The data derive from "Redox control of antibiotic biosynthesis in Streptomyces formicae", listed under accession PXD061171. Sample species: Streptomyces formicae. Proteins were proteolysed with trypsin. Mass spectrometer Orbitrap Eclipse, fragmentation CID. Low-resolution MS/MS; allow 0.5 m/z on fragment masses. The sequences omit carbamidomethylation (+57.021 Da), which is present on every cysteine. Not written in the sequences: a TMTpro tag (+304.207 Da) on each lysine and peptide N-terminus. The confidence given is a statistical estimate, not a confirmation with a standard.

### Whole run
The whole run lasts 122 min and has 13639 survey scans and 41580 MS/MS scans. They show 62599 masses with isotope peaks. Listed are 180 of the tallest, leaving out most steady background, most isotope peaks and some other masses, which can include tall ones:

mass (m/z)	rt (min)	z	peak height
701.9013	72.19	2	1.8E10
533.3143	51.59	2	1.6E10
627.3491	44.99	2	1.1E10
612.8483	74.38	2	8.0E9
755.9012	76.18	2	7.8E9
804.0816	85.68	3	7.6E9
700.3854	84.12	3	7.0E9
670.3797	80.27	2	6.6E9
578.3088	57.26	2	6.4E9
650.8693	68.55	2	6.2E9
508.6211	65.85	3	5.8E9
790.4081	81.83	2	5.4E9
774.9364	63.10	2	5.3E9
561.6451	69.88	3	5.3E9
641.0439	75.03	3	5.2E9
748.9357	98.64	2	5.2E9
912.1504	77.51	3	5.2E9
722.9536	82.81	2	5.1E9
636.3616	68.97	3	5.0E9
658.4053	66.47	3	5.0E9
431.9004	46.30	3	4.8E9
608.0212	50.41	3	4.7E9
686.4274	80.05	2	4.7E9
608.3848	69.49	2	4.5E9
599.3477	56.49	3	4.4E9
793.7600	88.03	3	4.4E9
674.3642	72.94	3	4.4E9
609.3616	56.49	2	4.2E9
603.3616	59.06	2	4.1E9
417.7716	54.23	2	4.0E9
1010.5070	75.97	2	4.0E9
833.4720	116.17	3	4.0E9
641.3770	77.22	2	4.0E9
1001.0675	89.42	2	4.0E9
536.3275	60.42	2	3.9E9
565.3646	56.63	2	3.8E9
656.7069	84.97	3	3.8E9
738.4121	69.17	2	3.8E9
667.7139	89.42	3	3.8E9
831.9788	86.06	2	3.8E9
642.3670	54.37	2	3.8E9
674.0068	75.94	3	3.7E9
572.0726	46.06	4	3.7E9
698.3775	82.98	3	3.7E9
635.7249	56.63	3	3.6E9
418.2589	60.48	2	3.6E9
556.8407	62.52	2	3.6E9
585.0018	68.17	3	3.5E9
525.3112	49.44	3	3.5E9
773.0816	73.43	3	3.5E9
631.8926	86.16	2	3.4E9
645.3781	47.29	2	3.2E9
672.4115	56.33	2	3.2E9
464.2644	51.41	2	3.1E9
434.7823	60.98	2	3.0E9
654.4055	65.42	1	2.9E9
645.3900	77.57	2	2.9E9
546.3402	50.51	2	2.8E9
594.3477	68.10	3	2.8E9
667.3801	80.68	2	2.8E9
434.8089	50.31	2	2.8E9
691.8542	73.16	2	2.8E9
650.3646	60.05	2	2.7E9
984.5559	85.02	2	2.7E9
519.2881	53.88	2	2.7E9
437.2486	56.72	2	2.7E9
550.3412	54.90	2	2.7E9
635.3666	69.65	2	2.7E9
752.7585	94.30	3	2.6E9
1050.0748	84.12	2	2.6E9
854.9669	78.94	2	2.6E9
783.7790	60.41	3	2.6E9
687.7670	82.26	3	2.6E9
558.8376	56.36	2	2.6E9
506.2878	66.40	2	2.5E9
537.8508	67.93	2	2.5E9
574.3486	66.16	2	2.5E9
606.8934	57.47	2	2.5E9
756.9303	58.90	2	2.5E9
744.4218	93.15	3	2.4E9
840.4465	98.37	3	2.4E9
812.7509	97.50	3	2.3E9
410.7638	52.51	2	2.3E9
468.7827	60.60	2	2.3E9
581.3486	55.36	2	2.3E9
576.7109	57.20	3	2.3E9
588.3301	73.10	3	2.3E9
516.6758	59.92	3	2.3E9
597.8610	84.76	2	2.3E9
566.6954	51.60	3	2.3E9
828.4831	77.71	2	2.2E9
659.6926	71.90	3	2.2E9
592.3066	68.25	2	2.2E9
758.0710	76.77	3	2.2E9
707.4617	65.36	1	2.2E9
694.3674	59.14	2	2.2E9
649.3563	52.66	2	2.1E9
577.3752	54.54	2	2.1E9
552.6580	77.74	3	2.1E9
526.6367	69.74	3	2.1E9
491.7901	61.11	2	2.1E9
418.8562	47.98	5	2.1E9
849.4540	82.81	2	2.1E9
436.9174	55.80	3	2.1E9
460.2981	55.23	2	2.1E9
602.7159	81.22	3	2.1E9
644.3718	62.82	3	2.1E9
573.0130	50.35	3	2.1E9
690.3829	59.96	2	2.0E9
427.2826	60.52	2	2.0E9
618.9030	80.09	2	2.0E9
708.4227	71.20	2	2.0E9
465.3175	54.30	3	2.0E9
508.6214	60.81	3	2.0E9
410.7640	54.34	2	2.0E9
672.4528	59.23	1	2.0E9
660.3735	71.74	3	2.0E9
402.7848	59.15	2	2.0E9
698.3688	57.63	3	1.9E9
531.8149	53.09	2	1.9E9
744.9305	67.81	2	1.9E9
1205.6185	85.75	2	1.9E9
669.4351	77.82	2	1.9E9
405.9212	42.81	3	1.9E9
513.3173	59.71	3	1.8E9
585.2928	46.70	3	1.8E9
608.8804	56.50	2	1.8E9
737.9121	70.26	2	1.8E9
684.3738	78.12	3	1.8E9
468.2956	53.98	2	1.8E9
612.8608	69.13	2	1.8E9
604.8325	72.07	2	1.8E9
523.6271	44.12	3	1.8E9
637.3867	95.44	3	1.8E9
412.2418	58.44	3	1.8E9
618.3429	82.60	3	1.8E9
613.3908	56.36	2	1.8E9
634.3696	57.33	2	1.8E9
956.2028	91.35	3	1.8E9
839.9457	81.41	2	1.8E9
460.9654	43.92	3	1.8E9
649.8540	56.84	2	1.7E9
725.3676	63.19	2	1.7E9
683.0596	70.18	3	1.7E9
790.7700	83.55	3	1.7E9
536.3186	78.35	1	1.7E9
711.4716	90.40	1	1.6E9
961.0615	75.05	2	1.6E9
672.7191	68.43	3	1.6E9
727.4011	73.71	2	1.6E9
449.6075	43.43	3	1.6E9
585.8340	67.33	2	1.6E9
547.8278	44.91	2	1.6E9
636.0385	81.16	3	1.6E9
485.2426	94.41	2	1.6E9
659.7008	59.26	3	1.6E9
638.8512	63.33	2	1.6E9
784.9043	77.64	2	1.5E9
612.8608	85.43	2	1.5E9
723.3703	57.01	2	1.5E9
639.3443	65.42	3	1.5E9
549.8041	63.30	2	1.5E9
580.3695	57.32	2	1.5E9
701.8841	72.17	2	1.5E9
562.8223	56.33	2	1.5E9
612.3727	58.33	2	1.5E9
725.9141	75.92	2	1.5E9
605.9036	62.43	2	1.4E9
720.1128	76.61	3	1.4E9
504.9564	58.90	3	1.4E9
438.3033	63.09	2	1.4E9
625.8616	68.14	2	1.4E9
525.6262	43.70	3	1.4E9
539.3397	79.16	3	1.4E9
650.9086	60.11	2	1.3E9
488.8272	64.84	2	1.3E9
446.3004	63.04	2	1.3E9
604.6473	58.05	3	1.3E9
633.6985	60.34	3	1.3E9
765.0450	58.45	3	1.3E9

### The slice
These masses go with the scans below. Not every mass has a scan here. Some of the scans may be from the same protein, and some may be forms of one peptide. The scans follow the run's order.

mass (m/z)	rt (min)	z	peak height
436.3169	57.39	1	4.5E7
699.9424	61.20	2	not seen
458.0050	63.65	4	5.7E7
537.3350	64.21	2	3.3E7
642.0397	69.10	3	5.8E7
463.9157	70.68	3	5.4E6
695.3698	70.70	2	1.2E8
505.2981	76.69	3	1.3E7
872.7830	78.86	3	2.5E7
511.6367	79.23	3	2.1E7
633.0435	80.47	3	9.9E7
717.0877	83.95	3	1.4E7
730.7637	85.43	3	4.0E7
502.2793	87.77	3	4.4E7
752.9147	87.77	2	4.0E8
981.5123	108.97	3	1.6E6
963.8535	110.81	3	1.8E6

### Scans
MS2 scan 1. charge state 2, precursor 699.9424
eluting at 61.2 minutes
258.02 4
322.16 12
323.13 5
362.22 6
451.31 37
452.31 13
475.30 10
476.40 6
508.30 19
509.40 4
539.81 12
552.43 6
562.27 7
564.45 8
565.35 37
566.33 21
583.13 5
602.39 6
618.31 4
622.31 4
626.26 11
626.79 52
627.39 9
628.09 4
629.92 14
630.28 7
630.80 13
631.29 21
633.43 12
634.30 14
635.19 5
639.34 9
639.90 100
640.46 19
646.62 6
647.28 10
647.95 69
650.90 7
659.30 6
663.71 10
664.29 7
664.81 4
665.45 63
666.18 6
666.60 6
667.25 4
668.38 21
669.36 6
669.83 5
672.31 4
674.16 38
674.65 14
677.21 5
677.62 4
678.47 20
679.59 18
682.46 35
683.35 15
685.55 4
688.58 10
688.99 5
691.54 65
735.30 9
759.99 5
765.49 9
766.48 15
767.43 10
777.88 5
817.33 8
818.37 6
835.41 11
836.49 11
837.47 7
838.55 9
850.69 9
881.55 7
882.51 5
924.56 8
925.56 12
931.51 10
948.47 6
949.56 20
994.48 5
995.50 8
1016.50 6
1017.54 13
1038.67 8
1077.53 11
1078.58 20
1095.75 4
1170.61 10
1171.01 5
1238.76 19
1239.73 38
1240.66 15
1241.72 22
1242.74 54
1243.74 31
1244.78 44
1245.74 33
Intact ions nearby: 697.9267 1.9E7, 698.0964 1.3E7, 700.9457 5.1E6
Peaks accounted for:
665.45	y3
451.31	y1
766.48	y4
452.31	y1 13C
633.43	b4
835.41	b6
475.30	b2
767.43	y4 13C
564.45	y2
817.33	b6-18
924.56	y6
562.27	b3
948.47	b7
362.22	b1
Best hit: GLSATTIK (confidence 0.95)

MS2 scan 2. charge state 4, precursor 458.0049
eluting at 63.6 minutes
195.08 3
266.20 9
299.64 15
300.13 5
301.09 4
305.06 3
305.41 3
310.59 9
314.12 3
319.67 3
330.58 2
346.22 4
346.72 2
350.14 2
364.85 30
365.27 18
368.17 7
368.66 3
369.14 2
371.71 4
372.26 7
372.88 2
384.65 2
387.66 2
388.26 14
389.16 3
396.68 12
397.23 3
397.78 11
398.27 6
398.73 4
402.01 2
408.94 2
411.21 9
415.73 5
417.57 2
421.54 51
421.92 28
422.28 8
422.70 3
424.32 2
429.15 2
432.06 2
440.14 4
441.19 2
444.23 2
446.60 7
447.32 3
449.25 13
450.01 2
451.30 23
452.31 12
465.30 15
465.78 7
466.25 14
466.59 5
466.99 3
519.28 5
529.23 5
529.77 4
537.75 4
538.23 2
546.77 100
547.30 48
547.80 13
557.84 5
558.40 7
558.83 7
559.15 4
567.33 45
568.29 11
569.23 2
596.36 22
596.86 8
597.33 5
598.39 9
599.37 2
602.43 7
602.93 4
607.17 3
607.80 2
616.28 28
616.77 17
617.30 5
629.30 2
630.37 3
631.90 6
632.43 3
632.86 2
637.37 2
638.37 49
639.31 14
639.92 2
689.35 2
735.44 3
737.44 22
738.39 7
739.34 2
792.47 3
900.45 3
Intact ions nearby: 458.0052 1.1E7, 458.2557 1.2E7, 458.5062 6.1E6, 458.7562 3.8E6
Peaks accounted for:
546.77	y6^2
421.54	y8^3
638.37	b3
567.33	b2
616.28	b8^2
451.30	y1
596.36	y7^2
737.44	b4
465.30	y5^2
299.64	y2^2
639.31	b3 13C
396.68	y4^2
568.29	b2 13C
598.39	y2
738.39	b4 13C
631.90	y8^2
900.45	b5
792.47	y4
735.44	y3
424.32	a1
599.37	y2 13C
Best hit: FDAVYHGHFK (confidence 0.99)

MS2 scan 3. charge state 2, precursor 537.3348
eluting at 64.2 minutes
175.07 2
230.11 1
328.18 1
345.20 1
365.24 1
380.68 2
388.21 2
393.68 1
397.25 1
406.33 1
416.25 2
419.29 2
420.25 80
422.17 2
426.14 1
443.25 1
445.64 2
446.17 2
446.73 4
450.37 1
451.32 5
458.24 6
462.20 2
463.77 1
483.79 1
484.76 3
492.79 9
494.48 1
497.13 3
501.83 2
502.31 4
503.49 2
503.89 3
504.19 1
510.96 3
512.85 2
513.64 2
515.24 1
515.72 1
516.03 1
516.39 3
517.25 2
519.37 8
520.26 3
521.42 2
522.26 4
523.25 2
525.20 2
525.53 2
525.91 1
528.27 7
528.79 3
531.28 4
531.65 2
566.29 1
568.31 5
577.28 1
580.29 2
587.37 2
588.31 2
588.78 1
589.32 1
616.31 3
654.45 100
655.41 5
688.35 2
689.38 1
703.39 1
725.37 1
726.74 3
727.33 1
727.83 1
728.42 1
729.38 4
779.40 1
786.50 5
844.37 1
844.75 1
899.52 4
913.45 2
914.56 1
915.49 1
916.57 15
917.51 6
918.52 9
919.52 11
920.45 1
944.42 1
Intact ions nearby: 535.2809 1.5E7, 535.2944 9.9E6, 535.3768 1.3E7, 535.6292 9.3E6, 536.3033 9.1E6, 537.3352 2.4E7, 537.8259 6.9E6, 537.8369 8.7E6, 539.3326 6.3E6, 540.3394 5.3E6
Peaks accounted for:
654.45	y6
420.25	b1
528.27	prec-18^2
458.24	y4
786.50	b5
655.41	y6 13C
899.52	b6
729.38	b4
616.31	b3
588.31	a3
Best hit: DPVLGIR (confidence 0.90)

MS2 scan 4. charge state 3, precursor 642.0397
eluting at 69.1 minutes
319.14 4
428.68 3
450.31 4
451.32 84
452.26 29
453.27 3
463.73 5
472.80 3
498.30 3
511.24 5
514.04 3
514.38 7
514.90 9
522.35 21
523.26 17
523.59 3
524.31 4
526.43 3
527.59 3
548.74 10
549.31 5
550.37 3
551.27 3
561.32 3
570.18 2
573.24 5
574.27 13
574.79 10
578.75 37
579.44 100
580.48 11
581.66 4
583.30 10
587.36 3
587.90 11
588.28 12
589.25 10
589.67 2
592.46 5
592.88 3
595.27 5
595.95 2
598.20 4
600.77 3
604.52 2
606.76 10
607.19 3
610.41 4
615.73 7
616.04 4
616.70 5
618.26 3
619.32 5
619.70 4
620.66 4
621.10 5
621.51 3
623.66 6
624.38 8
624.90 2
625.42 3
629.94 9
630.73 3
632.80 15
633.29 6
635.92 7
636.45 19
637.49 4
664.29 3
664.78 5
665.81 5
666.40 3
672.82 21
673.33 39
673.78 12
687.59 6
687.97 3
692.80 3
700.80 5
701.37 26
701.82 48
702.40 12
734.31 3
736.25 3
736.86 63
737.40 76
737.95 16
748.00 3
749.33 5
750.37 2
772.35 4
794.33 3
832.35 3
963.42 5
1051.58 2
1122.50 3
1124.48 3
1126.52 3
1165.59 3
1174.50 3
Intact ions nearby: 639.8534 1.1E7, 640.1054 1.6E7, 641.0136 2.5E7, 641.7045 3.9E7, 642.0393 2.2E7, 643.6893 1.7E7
Peaks accounted for:
579.44	y3
451.32	y1
736.86	b13^2
701.82	b12^2
673.33	b11^2
578.75	b9-18^2
452.26	y1 13C
522.35	y2
636.45	y4
632.80	y10^2
588.28	b9^2
580.48	y3 13C
637.49	y4 13C
Best hit: AEGPLTATELGGAK at M+1 (confidence 0.99)

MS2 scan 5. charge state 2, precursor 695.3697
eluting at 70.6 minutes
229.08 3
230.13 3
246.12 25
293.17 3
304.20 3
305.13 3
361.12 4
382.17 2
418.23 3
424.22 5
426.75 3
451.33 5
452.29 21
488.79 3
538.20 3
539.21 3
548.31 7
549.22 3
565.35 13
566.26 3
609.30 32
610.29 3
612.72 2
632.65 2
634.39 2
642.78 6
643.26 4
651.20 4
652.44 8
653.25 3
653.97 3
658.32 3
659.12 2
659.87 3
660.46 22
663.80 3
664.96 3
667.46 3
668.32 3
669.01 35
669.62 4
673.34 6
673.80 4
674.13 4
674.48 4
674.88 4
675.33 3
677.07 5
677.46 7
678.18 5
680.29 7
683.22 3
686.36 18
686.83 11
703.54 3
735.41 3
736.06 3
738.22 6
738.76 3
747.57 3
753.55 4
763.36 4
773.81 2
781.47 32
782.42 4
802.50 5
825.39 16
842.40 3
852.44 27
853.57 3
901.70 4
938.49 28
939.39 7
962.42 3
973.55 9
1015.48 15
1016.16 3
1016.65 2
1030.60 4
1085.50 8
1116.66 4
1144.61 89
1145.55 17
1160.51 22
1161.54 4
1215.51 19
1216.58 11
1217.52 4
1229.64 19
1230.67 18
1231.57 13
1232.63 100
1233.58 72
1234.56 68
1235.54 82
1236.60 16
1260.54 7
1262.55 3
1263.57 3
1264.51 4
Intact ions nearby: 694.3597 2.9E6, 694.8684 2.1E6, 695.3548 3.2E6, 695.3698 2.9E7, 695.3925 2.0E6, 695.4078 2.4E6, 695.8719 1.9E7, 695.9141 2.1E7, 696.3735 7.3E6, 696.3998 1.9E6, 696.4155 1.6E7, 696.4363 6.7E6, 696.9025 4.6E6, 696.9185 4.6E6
Peaks accounted for:
1144.61	b7
609.30	y5
781.47	b4
938.49	y8
852.44	b5
246.12	y2
452.29	b1
1215.51	b8
686.36	prec-18^2
1145.55	b7 13C
825.39	y7
1015.48	b6
565.35	b2
1216.58	b8 13C
652.44	b3
939.39	y8 13C
424.22	a1
763.36	b4-18
782.42	b4 13C
610.29	y5 13C
566.26	b2 13C
853.57	b5 13C
653.25	b3 13C
538.20	y4
634.39	b3-18
Best hit: FLSEAYEAR (confidence 0.99)

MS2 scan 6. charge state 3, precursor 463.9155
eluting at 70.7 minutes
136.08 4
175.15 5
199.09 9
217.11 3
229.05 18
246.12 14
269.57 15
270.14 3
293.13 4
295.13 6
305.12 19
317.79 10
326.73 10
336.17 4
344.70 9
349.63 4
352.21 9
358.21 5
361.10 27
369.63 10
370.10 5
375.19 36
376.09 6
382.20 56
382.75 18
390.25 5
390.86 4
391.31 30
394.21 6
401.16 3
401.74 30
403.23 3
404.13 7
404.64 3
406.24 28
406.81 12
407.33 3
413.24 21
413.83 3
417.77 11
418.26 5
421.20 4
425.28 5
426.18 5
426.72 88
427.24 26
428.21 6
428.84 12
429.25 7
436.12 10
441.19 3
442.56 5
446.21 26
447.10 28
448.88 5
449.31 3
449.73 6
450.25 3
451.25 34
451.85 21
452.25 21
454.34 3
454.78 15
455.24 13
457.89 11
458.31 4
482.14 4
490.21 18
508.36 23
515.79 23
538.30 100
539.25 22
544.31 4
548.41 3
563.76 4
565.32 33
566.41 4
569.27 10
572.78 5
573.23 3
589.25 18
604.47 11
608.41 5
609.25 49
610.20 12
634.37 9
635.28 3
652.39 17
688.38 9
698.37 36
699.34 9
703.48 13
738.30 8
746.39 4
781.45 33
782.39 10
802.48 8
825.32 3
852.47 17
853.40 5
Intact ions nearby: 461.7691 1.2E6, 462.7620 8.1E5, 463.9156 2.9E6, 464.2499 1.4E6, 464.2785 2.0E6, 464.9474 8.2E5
Same neutral mass as scan 5, in a different charge state and at about the same time. Recurring here: scan 5's b2, b3, b4, b5, y2, y4, y5 and y7.
Peaks accounted for:
538.30	y4
426.72	b5^2
382.20	b4-18^2
609.25	y5
375.19	y3
781.45	b4
565.32	b2
391.31	b4^2
508.36	b6^2
539.25	y4 13C
413.24	y7^2
305.12	y5^2
852.47	b5
652.39	b3
269.57	y4^2
246.12	y2
610.20	y5 13C
417.77	b5-18^2
457.89	prec-18^3
782.39	b4 13C
369.63	y6^2
634.37	b3-18
738.30	y6
376.09	y3 13C
853.40	b5 13C
175.15	y1
572.78	b7^2
566.41	b2 13C
136.08	immonium Y
635.28	b3-18 13C
825.32	y7
Best hit: FLSEAYEAR (confidence 0.99)

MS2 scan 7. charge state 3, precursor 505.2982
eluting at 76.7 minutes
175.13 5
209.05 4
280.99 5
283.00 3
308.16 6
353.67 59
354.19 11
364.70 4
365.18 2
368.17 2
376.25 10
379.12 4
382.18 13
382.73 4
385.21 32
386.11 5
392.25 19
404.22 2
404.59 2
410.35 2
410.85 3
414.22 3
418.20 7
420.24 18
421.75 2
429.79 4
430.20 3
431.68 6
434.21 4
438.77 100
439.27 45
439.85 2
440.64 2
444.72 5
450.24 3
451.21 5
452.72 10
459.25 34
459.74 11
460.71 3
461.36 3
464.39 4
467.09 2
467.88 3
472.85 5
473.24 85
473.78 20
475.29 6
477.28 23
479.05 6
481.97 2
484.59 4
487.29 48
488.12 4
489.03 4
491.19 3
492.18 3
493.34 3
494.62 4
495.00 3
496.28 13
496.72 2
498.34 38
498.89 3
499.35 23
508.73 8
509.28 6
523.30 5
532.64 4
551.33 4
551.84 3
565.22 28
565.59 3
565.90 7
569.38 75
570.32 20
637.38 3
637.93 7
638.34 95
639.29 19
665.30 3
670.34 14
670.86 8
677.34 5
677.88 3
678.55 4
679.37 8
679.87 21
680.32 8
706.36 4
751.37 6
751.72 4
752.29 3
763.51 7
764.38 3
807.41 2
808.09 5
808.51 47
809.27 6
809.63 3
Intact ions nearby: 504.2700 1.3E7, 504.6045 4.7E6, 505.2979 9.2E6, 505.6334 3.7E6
Peaks accounted for:
438.77	y8^2
638.34	b3
473.24	b6^2
569.38	y5
353.67	y6^2
808.51	b5
498.34	y4
385.21	y3
565.22	b8^2
570.32	y5 13C
639.29	b3 13C
670.34	b10^2
496.28	y9^2
382.18	y7^2
376.25	b1
763.51	y7
751.37	b4
386.11	y3 13C
523.30	b2
175.13	y1
706.36	y6
764.38	y7 13C
Best hit: AFDLGHAIPLR (confidence 0.99)

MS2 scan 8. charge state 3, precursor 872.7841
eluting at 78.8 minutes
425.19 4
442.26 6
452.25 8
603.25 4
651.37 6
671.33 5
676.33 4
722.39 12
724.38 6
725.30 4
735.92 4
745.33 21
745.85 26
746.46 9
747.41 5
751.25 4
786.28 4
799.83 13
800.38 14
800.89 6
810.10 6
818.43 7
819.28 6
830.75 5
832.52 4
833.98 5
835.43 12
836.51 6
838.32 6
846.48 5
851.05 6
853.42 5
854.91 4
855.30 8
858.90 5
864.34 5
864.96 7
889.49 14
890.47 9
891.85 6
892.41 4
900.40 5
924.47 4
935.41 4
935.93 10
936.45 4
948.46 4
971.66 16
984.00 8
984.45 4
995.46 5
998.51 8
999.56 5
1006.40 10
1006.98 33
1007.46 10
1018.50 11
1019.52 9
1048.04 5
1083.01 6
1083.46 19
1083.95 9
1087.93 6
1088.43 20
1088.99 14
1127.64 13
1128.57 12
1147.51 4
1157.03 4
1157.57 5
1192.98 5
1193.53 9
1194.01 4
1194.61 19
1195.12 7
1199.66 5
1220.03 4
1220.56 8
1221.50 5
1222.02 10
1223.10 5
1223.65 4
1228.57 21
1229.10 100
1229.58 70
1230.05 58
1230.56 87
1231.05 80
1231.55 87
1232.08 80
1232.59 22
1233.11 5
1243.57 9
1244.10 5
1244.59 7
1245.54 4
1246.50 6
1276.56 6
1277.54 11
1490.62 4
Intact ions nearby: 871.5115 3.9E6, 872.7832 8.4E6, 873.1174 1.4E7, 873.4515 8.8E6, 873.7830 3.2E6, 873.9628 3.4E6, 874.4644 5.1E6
Peaks accounted for:
1006.98	b16^2
745.85	y14^2
1088.43	b17^2
1083.46	y20^2
889.49	y9
1127.64	b7
799.83	b11^2
722.39	b4
835.43	b5
1018.50	y10
1222.02	b20^2
935.93	b14^2
1193.53	b19^2
890.47	y9 13C
1019.52	y10 13C
998.51	b6
452.25	b1
836.51	b5 13C
651.37	b3
1276.56	y12
442.26	y4
999.56	b6 13C
1147.51	y11
676.33	y6
425.19	y4-17
Best hit: FAQALYEGREEEAAAAYPLGR (confidence 0.90)

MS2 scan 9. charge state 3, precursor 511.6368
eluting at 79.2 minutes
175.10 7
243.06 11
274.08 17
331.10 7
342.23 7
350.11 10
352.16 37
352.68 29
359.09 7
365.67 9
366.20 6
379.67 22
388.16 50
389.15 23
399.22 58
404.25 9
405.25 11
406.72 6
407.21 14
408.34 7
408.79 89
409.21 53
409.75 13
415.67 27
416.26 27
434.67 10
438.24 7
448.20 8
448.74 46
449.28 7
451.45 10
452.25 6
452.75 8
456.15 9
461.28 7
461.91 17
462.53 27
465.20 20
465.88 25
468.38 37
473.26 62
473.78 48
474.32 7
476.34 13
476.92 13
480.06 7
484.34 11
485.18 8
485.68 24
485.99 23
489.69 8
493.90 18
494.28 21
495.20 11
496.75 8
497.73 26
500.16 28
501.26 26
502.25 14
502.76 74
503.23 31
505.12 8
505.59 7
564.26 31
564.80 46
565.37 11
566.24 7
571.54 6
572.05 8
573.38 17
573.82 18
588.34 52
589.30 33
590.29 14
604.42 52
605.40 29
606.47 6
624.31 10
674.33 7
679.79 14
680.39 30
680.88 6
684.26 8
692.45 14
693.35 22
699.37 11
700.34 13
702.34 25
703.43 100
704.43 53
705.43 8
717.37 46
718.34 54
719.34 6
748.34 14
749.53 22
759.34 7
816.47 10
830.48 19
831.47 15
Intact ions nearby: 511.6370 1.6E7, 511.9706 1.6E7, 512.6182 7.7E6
Peaks accounted for:
703.43	b4
408.79	b5^2
473.26	b6^2
704.43	b4 13C
588.34	y5
604.42	b3
388.16	y3
717.37	y6
415.67	y7^2
501.26	y4
465.20	y8^2
830.48	y7
573.38	b8^2
816.47	b5
359.09	y6^2
175.10	y1
Best hit: EAVVLESLNVR (confidence 0.99)

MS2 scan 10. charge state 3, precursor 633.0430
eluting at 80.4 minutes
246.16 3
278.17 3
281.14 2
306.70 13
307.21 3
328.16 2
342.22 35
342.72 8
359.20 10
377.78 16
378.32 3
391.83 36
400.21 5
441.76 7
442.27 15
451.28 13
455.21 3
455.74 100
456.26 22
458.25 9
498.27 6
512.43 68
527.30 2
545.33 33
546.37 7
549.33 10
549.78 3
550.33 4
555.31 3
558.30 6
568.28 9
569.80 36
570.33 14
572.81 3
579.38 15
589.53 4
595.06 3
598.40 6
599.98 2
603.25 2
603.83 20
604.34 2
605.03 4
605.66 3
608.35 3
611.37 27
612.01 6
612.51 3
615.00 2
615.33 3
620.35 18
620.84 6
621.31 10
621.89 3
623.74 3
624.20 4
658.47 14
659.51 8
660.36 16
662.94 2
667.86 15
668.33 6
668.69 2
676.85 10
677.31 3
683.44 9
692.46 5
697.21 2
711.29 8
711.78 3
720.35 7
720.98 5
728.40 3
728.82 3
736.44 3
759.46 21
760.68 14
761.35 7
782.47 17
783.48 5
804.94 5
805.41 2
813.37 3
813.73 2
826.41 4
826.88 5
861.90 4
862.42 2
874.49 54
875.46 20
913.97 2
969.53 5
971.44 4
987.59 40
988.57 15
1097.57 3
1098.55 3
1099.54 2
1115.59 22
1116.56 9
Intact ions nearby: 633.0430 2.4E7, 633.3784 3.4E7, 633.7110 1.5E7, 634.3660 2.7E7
Peaks accounted for:
455.74	b6^2
512.43	b7^2
874.49	y8
987.59	y9
391.83	b5^2
569.80	b8^2
342.22	b4^2 or y3-17
545.33	y5
611.37	b9-18^2
1115.59	y10
759.46	y7
875.46	y8 13C
620.35	b9^2
782.47	b5
667.86	b10-18^2
442.27	b1
988.57	y9 13C
658.47	y6
306.70	b3^2
549.33	y10-18^2
359.20	y3
676.85	b10^2
683.44	b4
1116.56	y10 13C
458.25	y4
659.51	y6 13C
546.37	y5 13C
558.30	y10^2
783.48	b5 13C
246.16	y2
555.31	b2
728.40	y14^2
Best hit: HLGAVQLDTISVLAR (confidence 0.99)

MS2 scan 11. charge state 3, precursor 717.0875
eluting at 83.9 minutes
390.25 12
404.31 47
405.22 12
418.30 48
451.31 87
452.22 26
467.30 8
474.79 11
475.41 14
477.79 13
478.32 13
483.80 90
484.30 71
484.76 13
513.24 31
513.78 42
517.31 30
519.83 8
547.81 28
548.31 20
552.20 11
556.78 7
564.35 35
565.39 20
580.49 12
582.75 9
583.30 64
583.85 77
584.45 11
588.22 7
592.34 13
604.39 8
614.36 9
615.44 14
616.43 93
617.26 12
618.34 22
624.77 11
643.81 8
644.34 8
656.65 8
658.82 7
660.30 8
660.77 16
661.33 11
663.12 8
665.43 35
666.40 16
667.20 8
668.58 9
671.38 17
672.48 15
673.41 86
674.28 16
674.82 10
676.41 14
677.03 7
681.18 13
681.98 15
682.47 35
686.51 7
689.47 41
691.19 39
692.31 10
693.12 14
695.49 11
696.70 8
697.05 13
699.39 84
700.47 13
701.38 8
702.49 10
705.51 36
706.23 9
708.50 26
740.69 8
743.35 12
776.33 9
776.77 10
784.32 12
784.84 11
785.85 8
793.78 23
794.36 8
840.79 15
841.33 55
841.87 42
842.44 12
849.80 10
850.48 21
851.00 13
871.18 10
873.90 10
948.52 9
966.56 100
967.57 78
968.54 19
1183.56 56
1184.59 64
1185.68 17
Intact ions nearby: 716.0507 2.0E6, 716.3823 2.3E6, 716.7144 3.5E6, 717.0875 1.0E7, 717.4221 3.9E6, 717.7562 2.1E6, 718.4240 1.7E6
Peaks accounted for:
966.56	y6
483.80	y6^2
451.31	y1
967.57	y6 13C
583.30	b10-18^2
1183.56	b10
404.31	b1
513.78	b8^2
691.19	y11^2
564.35	y2
665.43	y3
452.22	y1 13C
671.38	b4
666.40	y3 13C
592.34	b10^2
405.22	b1 13C
614.36	b3
948.52	y6-18
663.12	y10^2
556.78	b9^2
Best hit: VPLGPGEASAPGFTLK (confidence 0.99)

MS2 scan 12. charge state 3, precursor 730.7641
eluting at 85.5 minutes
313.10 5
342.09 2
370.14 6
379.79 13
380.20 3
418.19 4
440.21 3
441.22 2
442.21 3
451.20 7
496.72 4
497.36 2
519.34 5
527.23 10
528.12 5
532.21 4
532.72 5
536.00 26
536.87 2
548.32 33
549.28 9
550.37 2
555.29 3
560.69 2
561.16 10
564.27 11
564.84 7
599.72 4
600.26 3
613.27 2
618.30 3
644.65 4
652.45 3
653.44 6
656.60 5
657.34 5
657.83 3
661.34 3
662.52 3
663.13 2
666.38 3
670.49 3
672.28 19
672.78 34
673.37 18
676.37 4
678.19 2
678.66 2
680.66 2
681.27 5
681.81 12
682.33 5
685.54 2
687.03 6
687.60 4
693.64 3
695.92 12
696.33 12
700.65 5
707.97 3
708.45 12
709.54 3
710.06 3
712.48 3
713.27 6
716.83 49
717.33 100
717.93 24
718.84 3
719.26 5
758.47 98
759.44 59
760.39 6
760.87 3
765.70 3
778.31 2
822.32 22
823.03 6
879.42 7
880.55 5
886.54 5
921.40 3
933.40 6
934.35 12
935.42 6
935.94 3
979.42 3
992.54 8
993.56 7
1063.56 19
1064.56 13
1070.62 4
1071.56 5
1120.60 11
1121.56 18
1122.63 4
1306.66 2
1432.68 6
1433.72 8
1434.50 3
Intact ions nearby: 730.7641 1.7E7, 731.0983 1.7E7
Peaks accounted for:
717.33	b12^2
758.47	y4
759.44	y4 13C
548.32	y2
536.00	y8^2
822.32	b14^2
672.28	b11-18^2
1063.56	b7
379.79	y4^2
1064.56	b7 13C
681.81	b11^2
1120.60	b8
564.27	y9^2
527.23	y8-17^2 or y8-18^2
561.16	b8^2
992.54	b6
451.20	y1
879.42	b5
1432.68	b12
681.27	b3
886.54	y6
1070.62	y8
661.34	y3
Best hit: DFNVVLAGPSGAPLPK (confidence 0.99)

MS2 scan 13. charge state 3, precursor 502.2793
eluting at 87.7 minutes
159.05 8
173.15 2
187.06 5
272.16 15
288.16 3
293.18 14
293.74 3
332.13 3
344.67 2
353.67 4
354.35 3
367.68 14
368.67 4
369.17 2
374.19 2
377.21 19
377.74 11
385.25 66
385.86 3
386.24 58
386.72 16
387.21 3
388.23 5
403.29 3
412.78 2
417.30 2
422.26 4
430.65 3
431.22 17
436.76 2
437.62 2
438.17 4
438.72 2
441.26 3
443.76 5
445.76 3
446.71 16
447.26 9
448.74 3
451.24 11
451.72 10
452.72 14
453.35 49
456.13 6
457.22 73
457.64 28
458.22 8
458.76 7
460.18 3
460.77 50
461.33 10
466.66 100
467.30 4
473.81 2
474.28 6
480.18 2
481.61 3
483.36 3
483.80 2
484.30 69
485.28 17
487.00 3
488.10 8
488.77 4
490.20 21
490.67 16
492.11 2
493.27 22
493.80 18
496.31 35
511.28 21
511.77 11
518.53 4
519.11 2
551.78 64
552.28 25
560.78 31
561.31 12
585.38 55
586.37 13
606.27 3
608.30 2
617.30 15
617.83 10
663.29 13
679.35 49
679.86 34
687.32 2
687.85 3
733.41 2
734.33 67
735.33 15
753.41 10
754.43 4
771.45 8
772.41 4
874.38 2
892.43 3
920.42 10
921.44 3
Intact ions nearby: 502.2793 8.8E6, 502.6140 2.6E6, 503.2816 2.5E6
Peaks accounted for:
484.30	y4
734.33	b4
385.25	y3
551.78	b7-18^2
585.38	y5
460.77	b5^2
496.31	prec-18^3
560.78	b7^2
511.28	b6^2
485.28	y4 13C
386.72	y6^2
617.30	b8^2
735.33	b4 13C
272.16	y2
293.18	y5^2
586.37	y5 13C
663.29	b3
451.72	b5-18^2
920.42	b5
771.45	y6
159.05	immonium W
772.41	y6 13C
606.27	b2
921.44	b5 13C
Best hit: WDGAWTVIPR (confidence 0.99)

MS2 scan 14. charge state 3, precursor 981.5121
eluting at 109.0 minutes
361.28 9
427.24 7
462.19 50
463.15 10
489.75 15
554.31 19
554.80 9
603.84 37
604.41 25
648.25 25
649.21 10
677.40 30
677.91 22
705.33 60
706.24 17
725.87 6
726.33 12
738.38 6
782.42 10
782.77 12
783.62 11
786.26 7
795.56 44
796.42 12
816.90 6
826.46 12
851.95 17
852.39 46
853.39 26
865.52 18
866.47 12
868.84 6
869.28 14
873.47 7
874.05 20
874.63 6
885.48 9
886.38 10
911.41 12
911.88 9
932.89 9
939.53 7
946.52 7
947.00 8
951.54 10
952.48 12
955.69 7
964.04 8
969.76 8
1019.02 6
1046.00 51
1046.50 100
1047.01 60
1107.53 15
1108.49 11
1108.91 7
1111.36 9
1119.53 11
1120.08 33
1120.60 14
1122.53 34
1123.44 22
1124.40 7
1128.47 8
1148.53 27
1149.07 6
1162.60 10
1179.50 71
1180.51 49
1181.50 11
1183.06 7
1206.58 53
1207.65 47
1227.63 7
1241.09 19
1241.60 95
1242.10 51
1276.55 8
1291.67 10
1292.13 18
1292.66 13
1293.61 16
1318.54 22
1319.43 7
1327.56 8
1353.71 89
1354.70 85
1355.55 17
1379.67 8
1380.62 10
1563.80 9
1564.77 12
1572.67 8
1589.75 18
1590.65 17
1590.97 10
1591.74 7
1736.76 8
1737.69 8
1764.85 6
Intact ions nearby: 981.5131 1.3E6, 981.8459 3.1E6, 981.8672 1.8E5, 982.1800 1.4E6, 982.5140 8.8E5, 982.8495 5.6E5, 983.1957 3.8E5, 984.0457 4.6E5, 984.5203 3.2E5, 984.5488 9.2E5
Peaks accounted for:
1046.50	b18^2
1241.60	b21^2
1353.71	b10
1354.70	b10 13C
1179.50	y11
705.33	y6
1206.58	b9
462.19	y4
1180.51	y11 13C
1207.65	b9 13C
852.39	y7
795.56	y15^2
603.84	b9^2
1122.53	y10
1120.08	b19^2
677.40	b10^2
853.39	y7 13C
648.25	y5
1123.44	y10 13C
865.52	b6
1292.13	b22^2
1589.75	y15
1590.65	y15 13C
706.24	y6 13C
1107.53	b8
869.28	y16^2
1292.66	y12
866.47	b6 13C
1108.49	b8 13C
951.54	y8
782.42	b12^2
463.15	y4 13C
649.21	y5 13C
1162.60	y11-17
1563.80	b12
361.28	y3
1379.67	y13
1737.69	y16 13C
1736.76	y16
873.47	b14-18^2
939.53	b16^2
816.90	b13-18^2
725.87	b11^2
Best hit: TLGSSDLEVFPLSLGGNVFGWTADR (confidence 0.99)

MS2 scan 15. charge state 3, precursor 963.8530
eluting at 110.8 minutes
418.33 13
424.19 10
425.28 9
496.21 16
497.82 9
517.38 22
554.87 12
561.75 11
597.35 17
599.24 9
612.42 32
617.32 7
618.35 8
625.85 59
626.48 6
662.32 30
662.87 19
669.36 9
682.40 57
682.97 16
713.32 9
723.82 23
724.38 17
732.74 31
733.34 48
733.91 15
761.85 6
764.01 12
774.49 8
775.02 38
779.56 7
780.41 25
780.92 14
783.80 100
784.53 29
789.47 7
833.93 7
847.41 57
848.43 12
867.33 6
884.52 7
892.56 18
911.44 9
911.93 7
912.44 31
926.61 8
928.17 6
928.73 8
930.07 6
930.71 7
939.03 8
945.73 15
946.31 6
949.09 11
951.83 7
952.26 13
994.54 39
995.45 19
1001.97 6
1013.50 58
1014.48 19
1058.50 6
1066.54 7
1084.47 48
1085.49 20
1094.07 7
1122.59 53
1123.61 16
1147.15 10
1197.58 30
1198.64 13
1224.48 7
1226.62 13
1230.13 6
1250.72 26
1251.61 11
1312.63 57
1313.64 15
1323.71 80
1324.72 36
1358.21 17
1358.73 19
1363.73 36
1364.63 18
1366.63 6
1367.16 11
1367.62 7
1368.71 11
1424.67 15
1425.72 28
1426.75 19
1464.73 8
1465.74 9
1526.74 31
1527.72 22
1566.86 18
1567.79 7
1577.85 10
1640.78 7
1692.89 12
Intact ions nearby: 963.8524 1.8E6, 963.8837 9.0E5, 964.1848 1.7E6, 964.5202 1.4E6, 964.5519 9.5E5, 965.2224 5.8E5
Peaks accounted for:
625.85	b8^2
1013.50	y8
847.41	b5
1312.63	y11
1122.59	b7
1084.47	y9
994.54	b6
1363.73	b9
1526.74	y13
912.44	y7
1197.58	y10
1425.72	y12
1250.72	b8
780.41	b11-18^2
1527.72	y13 13C
517.38	b2
1085.49	y9 13C
1426.75	y12 13C
1014.48	y8 13C
1364.63	b9 13C
597.35	y5
1358.21	b21^2
1123.61	b7 13C
496.21	y4
1313.64	y11 13C
418.33	b1
1198.64	y10 13C
848.43	b5 13C
1692.89	b12
764.01	y13^2
1251.61	b8 13C
1577.85	b11
1147.15	b17^2
425.28	y3
713.32	y12^2
939.03	b14^2
618.35	b3
1464.73	b10
789.47	b11^2
1066.54	y9-18
884.52	y15^2
930.07	b14-18^2
Best hit: LVTNDFQQITLDLATEWTALHR (confidence 0.99)

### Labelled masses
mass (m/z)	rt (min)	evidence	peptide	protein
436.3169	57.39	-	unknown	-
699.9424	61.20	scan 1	GLSATTIK	L-fuco-beta-pyranose dehydrogenase (A0A291QBD4)
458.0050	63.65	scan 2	FDAVYHGHFK	Glutathione S-transferase domain protein (A0A291QMN9)
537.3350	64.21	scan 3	DPVLGIR	Glutathione S-transferase domain protein (A0A291QMN9)
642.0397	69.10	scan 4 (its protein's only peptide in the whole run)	AEGPLTATELGGAK at M+1	Cytoplasmic protein (A0A291Q921) (rests on one peptide)
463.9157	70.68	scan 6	FLSEAYEAR	Glutathione S-transferase domain protein (A0A291QMN9)
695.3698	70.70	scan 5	FLSEAYEAR	Glutathione S-transferase domain protein (A0A291QMN9)
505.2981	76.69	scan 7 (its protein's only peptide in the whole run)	AFDLGHAIPLR	Siderophore biosynthesis non-ribosomal peptide synthetase modules (A0A291Q199) (rests on one peptide)
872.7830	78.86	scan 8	FAQALYEGREEEAAAAYPLGR	Putative short chain oxidoreductase (A0A291Q3M2)
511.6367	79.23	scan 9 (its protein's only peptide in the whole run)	EAVVLESLNVR	Uncharacterized protein (A0A291QCZ3) (rests on one peptide)
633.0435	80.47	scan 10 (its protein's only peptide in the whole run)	HLGAVQLDTISVLAR	Cytoplasmic protein (A0A291Q921) (rests on one peptide)
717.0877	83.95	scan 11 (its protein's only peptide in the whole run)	VPLGPGEASAPGFTLK	Ferredoxin reductase (A0A291QLF3) (rests on one peptide)
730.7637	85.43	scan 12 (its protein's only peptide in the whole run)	DFNVVLAGPSGAPLPK	non-specific serine/threonine protein kinase (A0A291QNH2) (rests on one peptide)
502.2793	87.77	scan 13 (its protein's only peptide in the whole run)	WDGAWTVIPR	Uncharacterized protein (A0A291Q2T0) (rests on one peptide)
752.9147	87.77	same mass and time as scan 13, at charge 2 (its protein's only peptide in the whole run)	WDGAWTVIPR	Uncharacterized protein (A0A291Q2T0) (rests on one peptide)
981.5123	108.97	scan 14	TLGSSDLEVFPLSLGGNVFGWTADR	L-fuco-beta-pyranose dehydrogenase (A0A291QBD4)
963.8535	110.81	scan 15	LVTNDFQQITLDLATEWTALHR	Glutathione S-transferase domain protein (A0A291QMN9)

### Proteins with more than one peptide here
- Scans 1 and 14: 2 peptides of L-fuco-beta-pyranose dehydrogenase (KY5_3860c, A0A291QBD4). These scans cover residues 6-30 and 97-104 of its 314 residues.
- Scans 2, 3, 5, 6 and 15: 4 peptides of Glutathione S-transferase domain protein (KY5_7804c, A0A291QMN9). These scans cover residues 96-111, 132-153 and 238-247 of its 342 residues.
- Scans 4 and 10: 2 peptides of Cytoplasmic protein (KY5_3171, A0A291Q921). These scans cover residues 42-56 and 142-155 of its 395 residues.